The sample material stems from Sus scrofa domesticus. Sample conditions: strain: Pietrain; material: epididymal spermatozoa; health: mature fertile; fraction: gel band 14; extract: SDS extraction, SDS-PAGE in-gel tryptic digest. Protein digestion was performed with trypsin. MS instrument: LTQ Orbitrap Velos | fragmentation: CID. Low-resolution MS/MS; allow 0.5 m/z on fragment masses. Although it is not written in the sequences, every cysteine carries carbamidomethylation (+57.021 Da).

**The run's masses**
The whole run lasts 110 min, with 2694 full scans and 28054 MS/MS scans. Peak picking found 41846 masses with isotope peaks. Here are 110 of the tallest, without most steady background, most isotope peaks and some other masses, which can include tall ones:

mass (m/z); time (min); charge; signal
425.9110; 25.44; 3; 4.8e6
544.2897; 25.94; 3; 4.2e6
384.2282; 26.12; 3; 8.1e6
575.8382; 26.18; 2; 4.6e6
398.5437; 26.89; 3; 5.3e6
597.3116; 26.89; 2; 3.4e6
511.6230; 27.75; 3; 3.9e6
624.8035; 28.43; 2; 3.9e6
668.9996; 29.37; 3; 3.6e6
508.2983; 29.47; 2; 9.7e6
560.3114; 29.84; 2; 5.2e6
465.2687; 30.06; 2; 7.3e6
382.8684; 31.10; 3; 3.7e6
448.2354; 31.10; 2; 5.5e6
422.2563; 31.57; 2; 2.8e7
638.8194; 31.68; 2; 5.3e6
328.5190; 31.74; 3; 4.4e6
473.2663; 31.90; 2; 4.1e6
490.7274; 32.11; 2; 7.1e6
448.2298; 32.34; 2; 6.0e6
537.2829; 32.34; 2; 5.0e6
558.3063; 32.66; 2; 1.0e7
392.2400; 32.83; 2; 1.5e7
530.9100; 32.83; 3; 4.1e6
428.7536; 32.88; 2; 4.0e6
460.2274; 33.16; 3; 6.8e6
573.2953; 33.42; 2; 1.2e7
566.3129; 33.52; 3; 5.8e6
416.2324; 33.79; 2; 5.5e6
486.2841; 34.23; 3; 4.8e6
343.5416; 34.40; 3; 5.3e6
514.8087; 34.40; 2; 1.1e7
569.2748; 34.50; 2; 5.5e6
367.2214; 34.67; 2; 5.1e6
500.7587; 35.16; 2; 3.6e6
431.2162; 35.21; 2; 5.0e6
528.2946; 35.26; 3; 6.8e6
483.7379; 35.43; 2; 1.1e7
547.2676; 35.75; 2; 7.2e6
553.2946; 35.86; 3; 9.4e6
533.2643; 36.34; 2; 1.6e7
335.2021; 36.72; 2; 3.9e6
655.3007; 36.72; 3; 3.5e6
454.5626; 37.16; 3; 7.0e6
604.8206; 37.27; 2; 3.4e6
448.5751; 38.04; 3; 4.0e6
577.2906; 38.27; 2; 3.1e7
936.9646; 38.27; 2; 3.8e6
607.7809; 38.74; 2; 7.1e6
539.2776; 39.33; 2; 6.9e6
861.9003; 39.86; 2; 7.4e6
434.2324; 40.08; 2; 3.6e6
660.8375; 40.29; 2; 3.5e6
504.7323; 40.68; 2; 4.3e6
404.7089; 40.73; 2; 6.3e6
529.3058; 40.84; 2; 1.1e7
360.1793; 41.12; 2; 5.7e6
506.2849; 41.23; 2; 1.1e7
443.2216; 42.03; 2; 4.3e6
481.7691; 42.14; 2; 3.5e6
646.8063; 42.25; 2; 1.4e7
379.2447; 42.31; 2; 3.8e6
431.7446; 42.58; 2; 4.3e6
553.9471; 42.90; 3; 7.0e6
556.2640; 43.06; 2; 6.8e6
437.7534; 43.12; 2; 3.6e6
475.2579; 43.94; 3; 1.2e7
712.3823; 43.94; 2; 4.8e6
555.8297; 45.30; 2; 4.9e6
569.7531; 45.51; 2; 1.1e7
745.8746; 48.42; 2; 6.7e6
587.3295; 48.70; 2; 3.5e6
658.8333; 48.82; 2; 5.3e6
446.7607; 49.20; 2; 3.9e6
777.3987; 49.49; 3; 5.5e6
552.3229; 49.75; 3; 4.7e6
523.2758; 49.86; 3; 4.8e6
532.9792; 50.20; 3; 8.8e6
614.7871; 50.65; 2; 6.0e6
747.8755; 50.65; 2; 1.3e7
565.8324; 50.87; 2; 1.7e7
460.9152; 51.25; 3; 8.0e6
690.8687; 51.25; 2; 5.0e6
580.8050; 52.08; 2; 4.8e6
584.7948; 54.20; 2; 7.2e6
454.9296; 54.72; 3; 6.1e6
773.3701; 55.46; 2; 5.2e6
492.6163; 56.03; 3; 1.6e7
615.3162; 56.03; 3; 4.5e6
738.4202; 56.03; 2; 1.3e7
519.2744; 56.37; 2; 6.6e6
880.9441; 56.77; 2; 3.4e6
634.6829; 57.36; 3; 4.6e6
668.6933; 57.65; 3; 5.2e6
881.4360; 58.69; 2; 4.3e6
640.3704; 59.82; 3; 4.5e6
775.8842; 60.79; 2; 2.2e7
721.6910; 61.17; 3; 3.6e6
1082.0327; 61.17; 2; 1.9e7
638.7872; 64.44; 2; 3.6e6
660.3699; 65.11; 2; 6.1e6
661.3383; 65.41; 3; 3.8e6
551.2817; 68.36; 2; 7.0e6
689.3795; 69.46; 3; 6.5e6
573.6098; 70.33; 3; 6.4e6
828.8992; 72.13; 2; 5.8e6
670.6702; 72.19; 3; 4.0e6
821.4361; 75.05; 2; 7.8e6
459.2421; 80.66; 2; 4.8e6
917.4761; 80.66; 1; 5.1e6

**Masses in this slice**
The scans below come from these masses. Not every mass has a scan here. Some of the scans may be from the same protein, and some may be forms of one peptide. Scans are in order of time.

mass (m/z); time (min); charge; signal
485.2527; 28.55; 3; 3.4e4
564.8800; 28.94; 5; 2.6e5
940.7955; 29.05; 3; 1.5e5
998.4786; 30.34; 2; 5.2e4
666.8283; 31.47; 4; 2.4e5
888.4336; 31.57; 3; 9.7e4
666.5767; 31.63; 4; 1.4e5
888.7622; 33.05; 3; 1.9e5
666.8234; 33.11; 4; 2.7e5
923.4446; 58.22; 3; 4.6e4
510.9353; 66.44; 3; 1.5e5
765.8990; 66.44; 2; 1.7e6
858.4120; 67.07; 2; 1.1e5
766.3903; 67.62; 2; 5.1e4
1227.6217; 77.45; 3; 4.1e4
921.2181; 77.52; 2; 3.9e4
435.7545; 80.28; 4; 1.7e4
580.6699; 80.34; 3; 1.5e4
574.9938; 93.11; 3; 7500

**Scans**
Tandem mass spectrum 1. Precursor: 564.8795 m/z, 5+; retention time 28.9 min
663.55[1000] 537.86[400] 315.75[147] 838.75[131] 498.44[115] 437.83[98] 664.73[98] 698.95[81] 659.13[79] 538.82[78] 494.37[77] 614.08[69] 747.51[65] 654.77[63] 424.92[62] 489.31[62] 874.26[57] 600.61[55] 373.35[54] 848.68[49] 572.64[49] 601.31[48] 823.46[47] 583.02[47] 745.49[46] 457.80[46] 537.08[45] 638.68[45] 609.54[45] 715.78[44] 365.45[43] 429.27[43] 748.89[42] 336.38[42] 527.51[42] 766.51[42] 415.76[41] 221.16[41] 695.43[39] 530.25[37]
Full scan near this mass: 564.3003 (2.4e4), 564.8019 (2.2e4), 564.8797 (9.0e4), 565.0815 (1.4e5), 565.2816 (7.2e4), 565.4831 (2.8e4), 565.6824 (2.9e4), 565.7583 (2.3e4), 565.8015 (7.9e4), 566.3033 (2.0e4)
Peak identities: 315.75 -> y6(2+) | 437.83 -> y8(2+) | 537.86 -> y10(2+) | 838.75 -> b17(2+)
Putative peptide: AVVVHAGEDDLGRGGNQASLEN(+0.98)GNAGRR, moderate, 75%

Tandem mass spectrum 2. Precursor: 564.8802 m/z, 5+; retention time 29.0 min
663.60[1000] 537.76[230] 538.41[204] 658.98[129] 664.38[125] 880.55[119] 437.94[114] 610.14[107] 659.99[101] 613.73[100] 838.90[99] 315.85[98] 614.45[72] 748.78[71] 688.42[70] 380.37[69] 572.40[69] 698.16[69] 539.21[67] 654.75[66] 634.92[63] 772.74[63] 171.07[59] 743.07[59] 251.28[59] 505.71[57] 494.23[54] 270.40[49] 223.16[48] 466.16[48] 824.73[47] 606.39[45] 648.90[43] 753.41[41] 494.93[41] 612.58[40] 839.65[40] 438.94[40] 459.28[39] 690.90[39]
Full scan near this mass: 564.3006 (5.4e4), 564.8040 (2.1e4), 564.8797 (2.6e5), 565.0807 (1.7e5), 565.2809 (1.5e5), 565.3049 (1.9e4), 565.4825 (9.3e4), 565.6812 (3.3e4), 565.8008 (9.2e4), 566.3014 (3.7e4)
Peak identities: 459.28 -> y4 | 315.85 -> y6(2+) | 437.94 -> y8(2+) | 494.23 -> y9(2+) | 537.76 -> y10(2+) | 610.14 -> y18(3+) | 171.07 -> b2 | 838.90 -> b17(2+)
Putative peptide: AVVVHAGEDDLGRGGNQASLEN(+0.98)GNAGRR, moderate, 80% or AVVVHAGEDDLGRGGNQASLENGN(+0.98)AGRR, very weak, 10%

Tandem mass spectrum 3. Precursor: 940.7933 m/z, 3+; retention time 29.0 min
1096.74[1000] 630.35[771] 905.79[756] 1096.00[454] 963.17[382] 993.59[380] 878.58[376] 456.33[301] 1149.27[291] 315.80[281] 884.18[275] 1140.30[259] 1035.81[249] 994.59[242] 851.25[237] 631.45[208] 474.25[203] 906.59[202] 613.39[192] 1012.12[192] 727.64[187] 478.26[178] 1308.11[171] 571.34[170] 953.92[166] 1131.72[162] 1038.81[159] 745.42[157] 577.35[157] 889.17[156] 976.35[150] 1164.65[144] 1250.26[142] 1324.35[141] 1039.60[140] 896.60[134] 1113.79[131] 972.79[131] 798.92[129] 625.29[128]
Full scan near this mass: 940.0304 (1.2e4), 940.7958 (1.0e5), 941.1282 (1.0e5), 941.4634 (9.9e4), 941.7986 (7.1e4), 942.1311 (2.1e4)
Peak identities: 630.35 -> y6 | 315.80 -> y6(2+) | 745.42 -> y7 | 851.25 -> y25(3+) | 577.35 -> b6 | 878.58 -> b9 | 993.59 -> b10 | 1038.81 -> b21(2+) | 1096.00 -> b22(2+) | 613.39 -> y6-NH3 | 905.79 -> y18-H2O(2+) | 963.17 -> y19-H2O(2+) | 1113.79 -> y22-H2O(2+) | 1149.27 -> y23-H2O(2+) | 631.45 -> y6 13C | 994.59 -> b10 13C
Putative peptide: AVVVHAGEDDLGRGGNQASLEN(+0.98)GNAGRR, weak, 60%

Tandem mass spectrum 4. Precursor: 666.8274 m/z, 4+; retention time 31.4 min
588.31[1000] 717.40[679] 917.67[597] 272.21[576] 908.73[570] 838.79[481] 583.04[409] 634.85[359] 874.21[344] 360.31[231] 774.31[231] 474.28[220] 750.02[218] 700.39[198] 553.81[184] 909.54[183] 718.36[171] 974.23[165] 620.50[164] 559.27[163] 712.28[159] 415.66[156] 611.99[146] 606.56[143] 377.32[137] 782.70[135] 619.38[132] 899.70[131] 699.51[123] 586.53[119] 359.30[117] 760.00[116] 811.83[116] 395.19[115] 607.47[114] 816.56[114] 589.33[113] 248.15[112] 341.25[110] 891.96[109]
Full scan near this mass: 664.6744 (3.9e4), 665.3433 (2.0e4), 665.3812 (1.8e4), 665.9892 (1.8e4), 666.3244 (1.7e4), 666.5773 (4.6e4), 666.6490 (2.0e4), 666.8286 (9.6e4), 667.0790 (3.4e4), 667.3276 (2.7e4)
Peak identities: 474.28 -> y5 | 588.31 -> y6 | 717.40 -> y7 | 359.30 -> y7(2+) | 553.81 -> b11(2+) | 774.31 -> b16(2+) | 838.79 -> b17(2+) | 874.21 -> b18(2+) | 917.67 -> b19(2+) | 974.23 -> b20(2+) | 750.02 -> b23(3+) | 700.39 -> y7-NH3 | 908.73 -> b19-H2O(2+) | 589.33 -> y6 13C | 718.36 -> y7 13C
Putative peptide: AVVVHAGEDDLGRGGNQASLENGNAGR picked at isotope +1, moderate, 80% or AVVVHAGEDDLGRGGNQASLEN(+0.98)GNAGR, very weak, 5%

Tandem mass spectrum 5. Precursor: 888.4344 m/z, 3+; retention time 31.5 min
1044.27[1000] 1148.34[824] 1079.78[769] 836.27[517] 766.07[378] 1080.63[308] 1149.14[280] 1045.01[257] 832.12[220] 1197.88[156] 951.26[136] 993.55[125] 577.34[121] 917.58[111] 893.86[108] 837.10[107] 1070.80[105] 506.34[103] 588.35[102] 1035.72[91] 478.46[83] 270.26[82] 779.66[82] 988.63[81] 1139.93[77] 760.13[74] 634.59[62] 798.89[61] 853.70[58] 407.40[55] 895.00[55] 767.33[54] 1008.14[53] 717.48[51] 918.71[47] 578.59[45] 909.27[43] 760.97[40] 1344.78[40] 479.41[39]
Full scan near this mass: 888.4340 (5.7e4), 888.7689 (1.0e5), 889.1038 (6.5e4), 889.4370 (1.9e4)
Peak identities: 588.35 -> y6 | 988.63 -> y10 | 1344.78 -> y14 | 779.66 -> y16(2+) | 836.27 -> y17(2+) | 893.86 -> y18(2+) | 951.26 -> y19(2+) | 1044.27 -> y21(2+) | 1079.78 -> y22(2+) | 1148.34 -> y23(2+) | 1197.88 -> y24(2+) | 798.89 -> y24(3+) | 832.12 -> y25(3+) | 270.26 -> b3 | 506.34 -> b5 | 577.34 -> b6 | 993.55 -> b10 | 1070.80 -> y22-H2O(2+) | 917.58 -> y9 or b19(2+)
Putative peptide: AVVVHAGEDDLGRGGNQASLENGNAGR, very strong, 99%

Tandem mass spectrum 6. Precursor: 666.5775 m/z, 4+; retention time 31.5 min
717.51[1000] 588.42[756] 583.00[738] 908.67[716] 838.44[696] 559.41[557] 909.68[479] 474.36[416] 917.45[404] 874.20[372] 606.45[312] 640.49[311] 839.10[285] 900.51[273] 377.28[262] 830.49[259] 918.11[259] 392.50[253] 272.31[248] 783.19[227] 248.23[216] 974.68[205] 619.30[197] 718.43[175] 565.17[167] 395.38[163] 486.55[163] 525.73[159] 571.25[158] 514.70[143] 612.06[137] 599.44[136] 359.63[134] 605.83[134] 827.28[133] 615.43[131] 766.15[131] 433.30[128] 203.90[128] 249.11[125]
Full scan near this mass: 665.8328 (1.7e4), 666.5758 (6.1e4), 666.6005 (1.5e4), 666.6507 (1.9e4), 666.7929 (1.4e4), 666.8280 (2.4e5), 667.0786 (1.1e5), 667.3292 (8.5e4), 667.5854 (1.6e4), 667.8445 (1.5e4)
Peak identities: 474.36 -> y5 | 588.42 -> y6 | 830.49 -> y8 | 838.44 -> b17(2+) | 874.20 -> b18(2+) | 900.51 -> y9-NH3 | 908.67 -> b19-H2O(2+) | 717.51 -> y7 or b15(2+) | 917.45 -> y9 or b19(2+)
Putative peptide: AVVVHAGEDDLGRGGNQASLENGNAGR, strong, 90%

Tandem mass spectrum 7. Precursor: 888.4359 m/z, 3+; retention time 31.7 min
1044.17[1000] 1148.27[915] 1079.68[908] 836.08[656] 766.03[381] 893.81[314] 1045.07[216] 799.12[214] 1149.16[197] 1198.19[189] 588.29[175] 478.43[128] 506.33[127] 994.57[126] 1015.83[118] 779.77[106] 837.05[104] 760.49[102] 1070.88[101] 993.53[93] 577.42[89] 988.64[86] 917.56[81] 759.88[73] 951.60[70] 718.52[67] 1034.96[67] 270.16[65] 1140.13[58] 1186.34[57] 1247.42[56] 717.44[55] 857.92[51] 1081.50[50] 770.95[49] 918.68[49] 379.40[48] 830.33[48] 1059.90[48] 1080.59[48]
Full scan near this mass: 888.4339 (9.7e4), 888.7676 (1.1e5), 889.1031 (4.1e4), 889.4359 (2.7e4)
The same precursor as scan 5 and at about the same time. Shared peaks include that scan's y10, y16(2+), y17(2+), y18(2+), y21(2+), y22(2+), y23(2+) and y24(3+).
Peak identities: 588.29 -> y6 | 988.64 -> y10 | 779.77 -> y16(2+) | 836.08 -> y17(2+) | 893.81 -> y18(2+) | 1015.83 -> y20(2+) | 1044.17 -> y21(2+) | 1079.68 -> y22(2+) | 1148.27 -> y23(2+) | 799.12 -> y24(3+) | 1247.42 -> y25(2+) | 270.16 -> b3 | 506.33 -> b5 | 577.42 -> b6 | 993.53 -> b10 | 1034.96 -> y21-H2O(2+) | 478.43 -> a5 | 917.56 -> y9 or b19(2+)
Putative peptide: AVVVHAGEDDLGRGGNQASLENGNAGR, very strong, 99%

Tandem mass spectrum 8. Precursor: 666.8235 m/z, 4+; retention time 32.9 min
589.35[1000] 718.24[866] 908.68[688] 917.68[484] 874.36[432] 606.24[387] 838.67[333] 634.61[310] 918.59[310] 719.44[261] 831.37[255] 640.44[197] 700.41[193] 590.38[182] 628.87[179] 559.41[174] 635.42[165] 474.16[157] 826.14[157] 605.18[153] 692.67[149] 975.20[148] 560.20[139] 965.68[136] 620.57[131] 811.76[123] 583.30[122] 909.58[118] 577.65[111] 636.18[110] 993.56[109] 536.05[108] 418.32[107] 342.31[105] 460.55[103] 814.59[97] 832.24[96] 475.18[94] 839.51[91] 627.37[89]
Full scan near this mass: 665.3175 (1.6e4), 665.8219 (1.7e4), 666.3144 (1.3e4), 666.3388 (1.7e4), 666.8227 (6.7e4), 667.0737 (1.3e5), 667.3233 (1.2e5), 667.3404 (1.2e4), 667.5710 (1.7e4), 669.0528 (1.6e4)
Against scan 6, the neutral mass is about 0.98 Da heavier. The peaks in common include that scan's b17(2+), b18(2+) and y5.
Peak identities: 474.16 -> y5 | 589.35 -> y6 | 718.24 -> y7 | 831.37 -> y8 | 993.56 -> b10 | 838.67 -> b17(2+) | 874.36 -> b18(2+) | 583.30 -> b18(3+) | 917.68 -> b19(2+) | 700.41 -> y7-H2O | 908.68 -> b19-H2O(2+) | 634.61 -> b7 or y19(3+) | 590.38 -> y6 13C | 832.24 -> y8 13C
Putative peptide: AVVVHAGEDDLGRGGNQASLEN(+0.98)GNAGR, moderate, 70% or AVVVHAGEDDLGRGGNQASLENGN(+0.98)AGR, very weak, 15%

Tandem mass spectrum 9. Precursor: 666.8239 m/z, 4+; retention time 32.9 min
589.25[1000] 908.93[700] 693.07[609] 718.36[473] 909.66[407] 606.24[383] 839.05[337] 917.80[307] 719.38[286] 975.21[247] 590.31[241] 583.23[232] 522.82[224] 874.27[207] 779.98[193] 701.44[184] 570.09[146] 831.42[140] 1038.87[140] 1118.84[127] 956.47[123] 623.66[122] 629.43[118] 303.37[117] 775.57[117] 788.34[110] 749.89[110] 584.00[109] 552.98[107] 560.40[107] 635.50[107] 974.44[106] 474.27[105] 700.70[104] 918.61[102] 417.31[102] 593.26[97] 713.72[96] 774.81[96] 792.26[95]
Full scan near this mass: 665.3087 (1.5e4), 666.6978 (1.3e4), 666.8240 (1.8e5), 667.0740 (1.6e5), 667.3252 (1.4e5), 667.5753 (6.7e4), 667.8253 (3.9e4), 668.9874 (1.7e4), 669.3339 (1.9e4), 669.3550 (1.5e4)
Peak identities: 303.37 -> y3 | 417.31 -> y4 | 474.27 -> y5 | 589.25 -> y6 | 718.36 -> y7 | 831.42 -> y8 | 779.98 -> y16(2+) | 774.81 -> b16(2+) | 874.27 -> b18(2+) | 583.23 -> b18(3+) | 917.80 -> b19(2+) | 974.44 -> b20(2+) | 1038.87 -> b21(2+) | 693.07 -> b21(3+) | 788.34 -> b24(3+) | 908.93 -> b19-H2O(2+) or b19-NH3(2+) | 590.31 -> y6 13C | 719.38 -> y7 13C
Putative peptide: AVVVHAGEDDLGRGGNQASLEN(+0.98)GNAGR, strong, 85%

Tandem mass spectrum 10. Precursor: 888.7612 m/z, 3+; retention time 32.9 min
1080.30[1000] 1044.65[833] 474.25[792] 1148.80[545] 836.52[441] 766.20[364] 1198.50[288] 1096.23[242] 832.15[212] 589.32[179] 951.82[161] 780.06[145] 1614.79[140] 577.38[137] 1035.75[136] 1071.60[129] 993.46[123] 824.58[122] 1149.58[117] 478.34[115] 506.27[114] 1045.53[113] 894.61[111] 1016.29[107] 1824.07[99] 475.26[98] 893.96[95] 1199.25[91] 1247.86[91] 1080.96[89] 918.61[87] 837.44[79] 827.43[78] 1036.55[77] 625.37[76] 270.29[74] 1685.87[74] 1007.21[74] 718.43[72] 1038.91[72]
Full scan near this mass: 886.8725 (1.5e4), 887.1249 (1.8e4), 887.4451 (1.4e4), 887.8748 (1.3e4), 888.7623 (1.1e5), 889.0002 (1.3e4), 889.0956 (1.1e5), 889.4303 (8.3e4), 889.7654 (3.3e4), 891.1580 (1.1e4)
The same neutral mass as scan 9, in a different charge state and at about the same time. The peaks in common include scan 9's b21(2+), y5, y6, y7 and y16(2+).
Peak identities: 474.25 -> y5 | 589.32 -> y6 | 718.43 -> y7 | 918.61 -> y9 | 780.06 -> y16(2+) | 836.52 -> y17(2+) | 893.96 -> y18(2+) | 951.82 -> y19(2+) | 1016.29 -> y20(2+) | 1044.65 -> y21(2+) | 1080.30 -> y22(2+) | 1148.80 -> y23(2+) | 766.20 -> y23(3+) | 1198.50 -> y24(2+) | 1247.86 -> y25(2+) | 832.15 -> y25(3+) | 270.29 -> b3 | 506.27 -> b5 | 577.38 -> b6 | 993.46 -> b10 | 1038.91 -> b21(2+) | 1096.23 -> b22(2+) | 827.43 -> y17-H2O(2+) | 1007.21 -> y20-H2O(2+) | 1035.75 -> y21-H2O(2+) | 478.34 -> a5 | 475.26 -> y5 13C
Putative peptide: AVVVHAGEDDLGRGGNQASLEN(+0.98)GNAGR, very strong, 98%

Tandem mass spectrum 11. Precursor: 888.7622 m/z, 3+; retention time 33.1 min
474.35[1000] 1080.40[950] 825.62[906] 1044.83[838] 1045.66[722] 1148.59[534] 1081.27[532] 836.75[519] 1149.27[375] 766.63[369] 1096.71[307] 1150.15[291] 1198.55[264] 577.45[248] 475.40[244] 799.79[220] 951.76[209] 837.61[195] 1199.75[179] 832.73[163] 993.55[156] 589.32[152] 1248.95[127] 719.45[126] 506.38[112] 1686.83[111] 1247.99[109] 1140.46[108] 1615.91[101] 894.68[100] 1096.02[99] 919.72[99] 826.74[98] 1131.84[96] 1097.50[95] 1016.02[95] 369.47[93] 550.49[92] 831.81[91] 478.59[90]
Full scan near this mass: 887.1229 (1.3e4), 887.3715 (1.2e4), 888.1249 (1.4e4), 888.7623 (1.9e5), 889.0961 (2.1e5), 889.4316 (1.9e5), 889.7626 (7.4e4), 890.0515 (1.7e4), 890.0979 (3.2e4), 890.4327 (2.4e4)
The same precursor as scan 10 and at about the same time. Recurring here: that scan's y17(2+), y19(2+), y20(2+), y21(2+), y22(2+), y23(2+), y24(2+) and y25(2+).
Peak identities: 474.35 -> y5 | 589.32 -> y6 | 836.75 -> y17(2+) | 951.76 -> y19(2+) | 1016.02 -> y20(2+) | 1044.83 -> y21(2+) | 1080.40 -> y22(2+) | 1148.59 -> y23(2+) | 1198.55 -> y24(2+) | 1247.99 -> y25(2+) | 506.38 -> b5 | 577.45 -> b6 | 993.55 -> b10 | 1096.02 -> b22(2+) | 475.40 -> y5 13C
Putative peptide: AVVVHAGEDDLGRGGNQASLEN(+0.98)GNAGR, strong, 85%

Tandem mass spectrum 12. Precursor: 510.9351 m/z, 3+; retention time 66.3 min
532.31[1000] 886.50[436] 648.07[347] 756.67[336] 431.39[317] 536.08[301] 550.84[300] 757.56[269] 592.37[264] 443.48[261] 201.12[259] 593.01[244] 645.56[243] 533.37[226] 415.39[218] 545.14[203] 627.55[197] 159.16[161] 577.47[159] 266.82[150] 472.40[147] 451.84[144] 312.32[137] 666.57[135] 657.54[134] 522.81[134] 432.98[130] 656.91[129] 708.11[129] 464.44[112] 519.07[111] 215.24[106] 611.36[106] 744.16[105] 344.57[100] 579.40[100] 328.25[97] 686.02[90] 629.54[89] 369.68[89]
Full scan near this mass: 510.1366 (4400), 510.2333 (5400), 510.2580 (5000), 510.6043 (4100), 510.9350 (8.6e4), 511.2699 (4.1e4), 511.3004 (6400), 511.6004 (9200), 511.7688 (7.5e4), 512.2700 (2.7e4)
Peak identities: 431.39 -> y3 | 532.31 -> y4 | 266.82 -> y4(2+) | 645.56 -> y5 | 451.84 -> y7(2+) | 545.14 -> y8(2+) | 201.12 -> b2 | 443.48 -> b4 | 629.54 -> b5 | 886.50 -> b7 | 550.84 -> b9(2+) | 627.55 -> y5-H2O | 536.08 -> y8-H2O(2+) | 312.32 -> b3-H2O | 611.36 -> b5-H2O | 415.39 -> a4 | 159.16 -> immonium W | 533.37 -> y4 13C
Putative peptide: VTEIWQELTQQR, very strong, 99%

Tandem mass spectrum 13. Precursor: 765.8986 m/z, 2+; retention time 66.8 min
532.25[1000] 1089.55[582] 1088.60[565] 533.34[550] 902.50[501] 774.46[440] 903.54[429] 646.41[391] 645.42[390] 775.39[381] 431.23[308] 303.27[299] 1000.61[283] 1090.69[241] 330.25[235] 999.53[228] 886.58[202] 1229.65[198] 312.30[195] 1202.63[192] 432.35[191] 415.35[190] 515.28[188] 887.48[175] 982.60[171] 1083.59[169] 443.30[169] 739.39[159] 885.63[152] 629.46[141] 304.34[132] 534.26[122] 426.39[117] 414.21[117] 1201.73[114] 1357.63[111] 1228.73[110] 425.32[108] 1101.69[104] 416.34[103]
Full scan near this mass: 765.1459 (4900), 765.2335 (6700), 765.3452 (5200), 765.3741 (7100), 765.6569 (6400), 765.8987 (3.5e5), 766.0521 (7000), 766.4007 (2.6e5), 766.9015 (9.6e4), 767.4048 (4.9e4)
Same neutral mass as scan 12, in a different charge state and at about the same time. Recurring here: that scan's b4, b5, b7, y3, y4 and y5.
Peak identities: 303.27 -> y2 | 431.23 -> y3 | 532.25 -> y4 | 645.42 -> y5 | 774.46 -> y6 | 902.50 -> y7 | 1088.60 -> y8 | 1201.73 -> y9 | 330.25 -> b3 | 443.30 -> b4 | 629.46 -> b5 | 886.58 -> b7 | 999.53 -> b8 | 1228.73 -> b10 | 414.21 -> y3-NH3 | 515.28 -> y4-NH3 | 312.30 -> b3-H2O | 425.32 -> b4-H2O | 739.39 -> b6-H2O | 982.60 -> b8-NH3 | 1083.59 -> b9-NH3 | 415.35 -> a4
Putative peptide: VTEIWQELTQQR, very strong, 99%

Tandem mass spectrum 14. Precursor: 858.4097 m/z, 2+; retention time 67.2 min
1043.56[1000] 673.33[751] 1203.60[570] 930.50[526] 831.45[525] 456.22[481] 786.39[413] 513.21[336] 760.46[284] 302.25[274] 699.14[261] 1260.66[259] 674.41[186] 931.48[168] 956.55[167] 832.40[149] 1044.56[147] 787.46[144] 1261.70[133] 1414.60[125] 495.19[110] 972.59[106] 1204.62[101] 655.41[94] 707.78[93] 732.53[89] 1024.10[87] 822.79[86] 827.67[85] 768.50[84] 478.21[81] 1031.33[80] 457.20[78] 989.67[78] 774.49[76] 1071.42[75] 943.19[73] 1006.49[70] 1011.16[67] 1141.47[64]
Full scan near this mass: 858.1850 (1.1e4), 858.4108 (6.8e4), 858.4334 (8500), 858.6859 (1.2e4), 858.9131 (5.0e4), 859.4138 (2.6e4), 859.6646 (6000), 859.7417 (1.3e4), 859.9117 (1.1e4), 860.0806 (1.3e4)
Peak identities: 302.25 -> y2 | 456.22 -> y4 | 513.21 -> y5 | 673.33 -> y6 | 786.39 -> y7 | 956.55 -> y9 | 760.46 -> b6 | 930.50 -> b8 | 1043.56 -> b9 | 1203.60 -> b10 | 1260.66 -> b11 | 1414.60 -> b13 | 707.78 -> b13(2+) | 495.19 -> y5-H2O | 732.53 -> a6 | 831.45 -> a7 | 457.20 -> y4 13C | 674.41 -> y6 13C | 787.46 -> y7 13C | 931.48 -> b8 13C | 1044.56 -> b9 13C | 1204.62 -> b10 13C | 1261.70 -> b11 13C
Putative peptide: RLACCVVALCGPGPW, strong, 85%

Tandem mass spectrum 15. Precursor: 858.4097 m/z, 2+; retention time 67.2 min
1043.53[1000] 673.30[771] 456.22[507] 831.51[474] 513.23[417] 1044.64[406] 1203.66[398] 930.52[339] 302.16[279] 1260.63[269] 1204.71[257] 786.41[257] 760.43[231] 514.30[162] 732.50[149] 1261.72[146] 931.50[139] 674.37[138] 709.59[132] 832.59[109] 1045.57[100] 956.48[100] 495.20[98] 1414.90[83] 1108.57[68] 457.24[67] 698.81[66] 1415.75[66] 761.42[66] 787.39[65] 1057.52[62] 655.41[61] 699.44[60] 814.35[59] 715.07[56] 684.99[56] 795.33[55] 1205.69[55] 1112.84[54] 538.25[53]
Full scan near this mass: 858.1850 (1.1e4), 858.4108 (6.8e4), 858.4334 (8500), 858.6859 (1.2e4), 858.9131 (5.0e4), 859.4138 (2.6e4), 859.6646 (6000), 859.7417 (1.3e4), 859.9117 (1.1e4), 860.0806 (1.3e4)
Same precursor as scan 14 and at about the same time. Recurring here: that scan's b11, b13, y2, y4, y5, y6, y7 and y9.
Peak identities: 302.16 -> y2 | 456.22 -> y4 | 513.23 -> y5 | 673.30 -> y6 | 786.41 -> y7 | 956.48 -> y9 | 760.43 -> b6 | 930.52 -> b8 | 1043.53 -> b9 | 1203.66 -> b10 | 1260.63 -> b11 | 1414.90 -> b13 | 495.20 -> y5-H2O | 655.41 -> y6-H2O | 732.50 -> a6 | 457.24 -> y4 13C | 514.30 -> y5 13C | 674.37 -> y6 13C | 761.42 -> b6 13C | 787.39 -> y7 13C | 931.50 -> b8 13C | 1044.64 -> b9 13C | 1204.71 -> b10 13C | 1261.72 -> b11 13C | 1415.75 -> b13 13C
Putative peptide: RLACCVVALCGPGPW, strong, 85%

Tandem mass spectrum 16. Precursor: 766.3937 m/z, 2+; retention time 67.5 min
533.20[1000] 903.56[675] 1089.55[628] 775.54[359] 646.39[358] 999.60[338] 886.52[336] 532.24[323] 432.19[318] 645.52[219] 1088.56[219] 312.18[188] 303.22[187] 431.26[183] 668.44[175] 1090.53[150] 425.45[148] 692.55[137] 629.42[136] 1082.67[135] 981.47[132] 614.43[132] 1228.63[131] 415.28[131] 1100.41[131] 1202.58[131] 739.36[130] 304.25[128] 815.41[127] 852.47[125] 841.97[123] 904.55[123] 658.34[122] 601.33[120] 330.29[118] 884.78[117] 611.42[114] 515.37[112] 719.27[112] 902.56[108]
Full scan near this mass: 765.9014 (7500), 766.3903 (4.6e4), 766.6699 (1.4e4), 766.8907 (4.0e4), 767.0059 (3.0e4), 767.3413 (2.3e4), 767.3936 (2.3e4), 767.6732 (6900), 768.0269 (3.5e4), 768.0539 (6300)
Relative to scan 13, the neutral mass is about 0.99 Da heavier. The peaks in common include that scan's b3, b5, b7, b8 and b10.
Peak identities: 432.19 -> y3 | 533.20 -> y4 | 646.39 -> y5 | 775.54 -> y6 | 903.56 -> y7 | 1089.55 -> y8 | 1202.58 -> y9 | 330.29 -> b3 | 629.42 -> b5 | 886.52 -> b7 | 999.60 -> b8 | 1100.41 -> b9 | 1228.63 -> b10 | 515.37 -> y4-H2O | 312.18 -> b3-H2O | 425.45 -> b4-H2O | 611.42 -> b5-H2O | 739.36 -> b6-H2O | 981.47 -> b8-H2O | 1082.67 -> b9-H2O | 601.33 -> a5 | 415.28 -> a4 or y3-NH3 | 904.55 -> y7 13C | 1090.53 -> y8 13C
Putative peptide: VTEIWQELTQQ(+0.98)R, moderate, 70% or VTEIWQELTQ(+0.98)QR, very weak, 25%

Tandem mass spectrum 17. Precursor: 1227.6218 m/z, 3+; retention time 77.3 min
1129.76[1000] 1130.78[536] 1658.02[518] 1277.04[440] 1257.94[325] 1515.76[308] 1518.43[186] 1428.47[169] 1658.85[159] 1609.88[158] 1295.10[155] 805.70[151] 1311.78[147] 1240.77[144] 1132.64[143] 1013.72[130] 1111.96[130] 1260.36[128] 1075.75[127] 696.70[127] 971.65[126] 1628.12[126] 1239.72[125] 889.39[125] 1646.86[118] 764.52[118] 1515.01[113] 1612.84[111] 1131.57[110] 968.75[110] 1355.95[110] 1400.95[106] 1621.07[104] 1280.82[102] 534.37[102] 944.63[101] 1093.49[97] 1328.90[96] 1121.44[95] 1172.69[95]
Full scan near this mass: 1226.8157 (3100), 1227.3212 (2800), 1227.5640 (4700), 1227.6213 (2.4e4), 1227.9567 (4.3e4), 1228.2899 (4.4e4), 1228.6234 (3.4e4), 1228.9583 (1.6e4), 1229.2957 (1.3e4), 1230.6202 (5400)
Peak identities: 534.37 -> y4 | 805.70 -> y7 | 1129.76 -> y10 | 1257.94 -> y11 | 1328.90 -> y12 | 1515.01 -> y14 | 1628.12 -> y15 | 1428.47 -> y26(2+) | 1658.02 -> b17 | 1277.04 -> b26(2+) | 1111.96 -> y10-H2O | 1132.64 -> b23-H2O(2+) | 1130.78 -> y10 13C | 1658.85 -> b17 13C
Putative peptide: AAGGGQEAALHATCSM(+15.99)QPSVLLDAAQPQVTGLVLFR, strong, 90%

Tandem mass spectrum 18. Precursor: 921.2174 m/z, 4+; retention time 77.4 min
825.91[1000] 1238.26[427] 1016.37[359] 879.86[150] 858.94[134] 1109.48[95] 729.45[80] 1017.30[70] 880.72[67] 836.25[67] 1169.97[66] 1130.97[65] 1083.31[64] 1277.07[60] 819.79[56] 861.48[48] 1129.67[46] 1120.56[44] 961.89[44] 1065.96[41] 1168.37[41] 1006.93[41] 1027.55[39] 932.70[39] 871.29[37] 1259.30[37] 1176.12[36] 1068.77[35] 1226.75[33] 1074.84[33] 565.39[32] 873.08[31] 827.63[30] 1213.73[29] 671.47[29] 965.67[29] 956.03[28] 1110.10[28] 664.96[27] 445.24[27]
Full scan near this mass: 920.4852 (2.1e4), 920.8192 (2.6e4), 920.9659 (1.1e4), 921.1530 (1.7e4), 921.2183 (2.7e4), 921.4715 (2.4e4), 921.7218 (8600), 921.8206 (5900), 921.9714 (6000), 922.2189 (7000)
Peak identities: -
Putative peptide: unidentified

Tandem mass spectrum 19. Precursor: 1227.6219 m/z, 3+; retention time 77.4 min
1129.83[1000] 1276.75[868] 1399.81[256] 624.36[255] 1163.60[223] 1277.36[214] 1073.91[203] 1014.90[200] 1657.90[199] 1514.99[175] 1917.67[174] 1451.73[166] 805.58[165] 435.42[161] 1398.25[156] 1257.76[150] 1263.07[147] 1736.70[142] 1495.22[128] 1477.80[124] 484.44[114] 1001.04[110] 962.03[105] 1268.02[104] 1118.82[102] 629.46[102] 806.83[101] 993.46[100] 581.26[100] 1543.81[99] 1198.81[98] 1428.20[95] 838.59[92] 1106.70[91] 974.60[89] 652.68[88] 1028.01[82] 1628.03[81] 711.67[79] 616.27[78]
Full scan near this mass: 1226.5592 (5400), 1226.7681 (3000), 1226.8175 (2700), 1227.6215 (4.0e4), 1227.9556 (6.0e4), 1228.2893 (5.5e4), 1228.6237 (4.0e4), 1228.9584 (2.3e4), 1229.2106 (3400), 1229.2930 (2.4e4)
Same precursor as scan 17 and at about the same time. Shared peaks include scan 17's b17, b26(2+), y7, y10, y11, y14, y15 and y26(2+).
Peak identities: 435.42 -> y3 | 805.58 -> y7 | 1129.83 -> y10 | 1257.76 -> y11 | 1399.81 -> y13 | 1514.99 -> y14 | 1628.03 -> y15 | 1428.20 -> y26(2+) | 1657.90 -> b17 | 1276.75 -> b26(2+) | 624.36 -> b8-H2O | 962.03 -> b20-H2O(2+) | 629.46 -> y11(2+) or y5-H2O
Putative peptide: AAGGGQEAALHATCSM(+15.99)QPSVLLDAAQPQVTGLVLFR, strong, 90%

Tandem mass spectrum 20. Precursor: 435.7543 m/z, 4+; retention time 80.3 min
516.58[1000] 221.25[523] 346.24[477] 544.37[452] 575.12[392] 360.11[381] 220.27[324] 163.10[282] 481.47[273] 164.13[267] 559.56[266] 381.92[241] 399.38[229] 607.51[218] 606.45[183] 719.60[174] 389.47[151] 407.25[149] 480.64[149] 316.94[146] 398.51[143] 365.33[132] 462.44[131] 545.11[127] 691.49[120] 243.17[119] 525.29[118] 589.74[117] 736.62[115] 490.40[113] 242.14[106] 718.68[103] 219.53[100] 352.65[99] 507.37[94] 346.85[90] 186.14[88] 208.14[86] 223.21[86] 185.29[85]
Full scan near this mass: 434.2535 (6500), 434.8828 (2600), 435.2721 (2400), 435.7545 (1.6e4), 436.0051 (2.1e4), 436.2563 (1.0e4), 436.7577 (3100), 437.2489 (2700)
Peak identities: 544.37 -> y4 | 691.49 -> y5 | 346.24 -> y5(2+) | 381.92 -> y6(2+) | 559.56 -> y9(2+) | 242.14 -> b2 | 398.51 -> b3 | 736.62 -> b7 | 525.29 -> b10(2+) | 606.45 -> b6-NH3 | 516.58 -> b10-H2O(2+)
Putative peptide: QLRPGALLEAFFHLK, very strong, 99%

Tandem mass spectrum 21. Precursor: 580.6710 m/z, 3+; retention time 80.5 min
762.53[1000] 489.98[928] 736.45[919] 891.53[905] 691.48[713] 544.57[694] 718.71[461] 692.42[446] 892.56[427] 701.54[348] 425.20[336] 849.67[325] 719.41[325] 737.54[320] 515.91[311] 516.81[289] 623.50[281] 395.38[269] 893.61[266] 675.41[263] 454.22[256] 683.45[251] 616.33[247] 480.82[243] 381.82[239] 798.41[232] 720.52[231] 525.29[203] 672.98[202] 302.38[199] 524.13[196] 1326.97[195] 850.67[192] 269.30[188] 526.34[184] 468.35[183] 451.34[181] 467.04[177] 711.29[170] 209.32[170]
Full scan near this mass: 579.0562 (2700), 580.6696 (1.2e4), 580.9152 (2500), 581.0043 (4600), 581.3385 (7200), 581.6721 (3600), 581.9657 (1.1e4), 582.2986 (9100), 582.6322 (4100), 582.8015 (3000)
Same neutral mass as scan 20, in a different charge state and at about the same time. Recurring here: scan 20's b7, b10(2+), y4, y5 and y6(2+).
Peak identities: 544.57 -> y4 | 691.48 -> y5 | 762.53 -> y6 | 381.82 -> y6(2+) | 891.53 -> y7 | 736.45 -> b7 | 849.67 -> b8 | 425.20 -> b8(2+) | 489.98 -> b9(2+) | 525.29 -> b10(2+) | 480.82 -> b9-H2O(2+) | 623.50 -> b6 or y11(2+) | 737.54 -> b7 13C | 850.67 -> b8 13C | 892.56 -> y7 13C
Putative peptide: QLRPGALLEAFFHLK, strong, 90%

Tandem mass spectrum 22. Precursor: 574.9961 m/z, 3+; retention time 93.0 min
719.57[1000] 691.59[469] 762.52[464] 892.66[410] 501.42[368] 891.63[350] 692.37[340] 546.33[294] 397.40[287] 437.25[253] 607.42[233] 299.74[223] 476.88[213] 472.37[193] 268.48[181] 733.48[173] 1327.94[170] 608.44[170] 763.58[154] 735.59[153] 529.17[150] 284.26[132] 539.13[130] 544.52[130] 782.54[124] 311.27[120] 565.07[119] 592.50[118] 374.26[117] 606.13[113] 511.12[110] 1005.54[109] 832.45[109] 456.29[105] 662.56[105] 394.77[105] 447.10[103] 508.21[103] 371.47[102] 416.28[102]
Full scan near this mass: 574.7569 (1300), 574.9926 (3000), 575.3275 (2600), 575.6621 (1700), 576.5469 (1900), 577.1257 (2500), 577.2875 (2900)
Compared with scan 20, the neutral mass is about 17.02 Da lighter. The peaks in common include that scan's y4 and y5. Moved by the same mass: that scan's b7 to 719.57.
Peak identities: 397.40 -> y3 | 544.52 -> y4 | 691.59 -> y5 | 762.52 -> y6 | 891.63 -> y7 | 268.48 -> b5(2+) | 719.57 -> b7 | 472.37 -> b9-H2O(2+) | 763.58 -> y6 13C
Putative peptide: (-17.03)-QLRPGALLEAFFHLK, very strong, 99%

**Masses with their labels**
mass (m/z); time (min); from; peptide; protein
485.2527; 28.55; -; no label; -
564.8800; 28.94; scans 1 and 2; AVVVHAGEDDLGRGGNQASLEN(+0.98)GNAGRR (site uncertain); SOD3
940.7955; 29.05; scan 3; AVVVHAGEDDLGRGGNQASLEN(+0.98)GNAGRR (uncertain); SOD3, if the peptide is right
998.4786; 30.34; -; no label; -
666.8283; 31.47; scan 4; AVVVHAGEDDLGRGGNQASLENGNAGR picked at isotope +1 (uncertain); SOD3
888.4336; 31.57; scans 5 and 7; AVVVHAGEDDLGRGGNQASLENGNAGR; SOD3
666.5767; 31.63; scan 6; AVVVHAGEDDLGRGGNQASLENGNAGR; SOD3
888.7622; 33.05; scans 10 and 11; AVVVHAGEDDLGRGGNQASLEN(+0.98)GNAGR; SOD3
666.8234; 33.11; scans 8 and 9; AVVVHAGEDDLGRGGNQASLEN(+0.98)GNAGR; SOD3
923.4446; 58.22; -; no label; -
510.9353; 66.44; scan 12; VTEIWQELTQQR; SOD3
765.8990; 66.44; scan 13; VTEIWQELTQQR; SOD3
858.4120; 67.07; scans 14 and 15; RLACCVVALCGPGPW; SOD3
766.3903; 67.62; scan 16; VTEIWQELTQQ(+0.98)R (site uncertain); SOD3
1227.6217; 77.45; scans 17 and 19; AAGGGQEAALHATCSM(+15.99)QPSVLLDAAQPQVTGLVLFR; SOD3
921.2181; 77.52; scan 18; no label; -
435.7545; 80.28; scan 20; QLRPGALLEAFFHLK; SOD3
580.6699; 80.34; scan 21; QLRPGALLEAFFHLK; SOD3
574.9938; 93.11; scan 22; (-17.03)-QLRPGALLEAFFHLK; SOD3

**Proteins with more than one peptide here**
- Scans 2, 4, 5, 6, 7, 8, 9, 10, 11, 12, 13, 14, 15, 16, 17, 19, 20, 21 and 22: 6 peptides of Superoxide dismutase [Cu-Zn] (SOD3, A0A8D0QL78). These scans cover residues 101-163 and 240-281 of its 303 residues. Scans 1 and 3 may belong here too.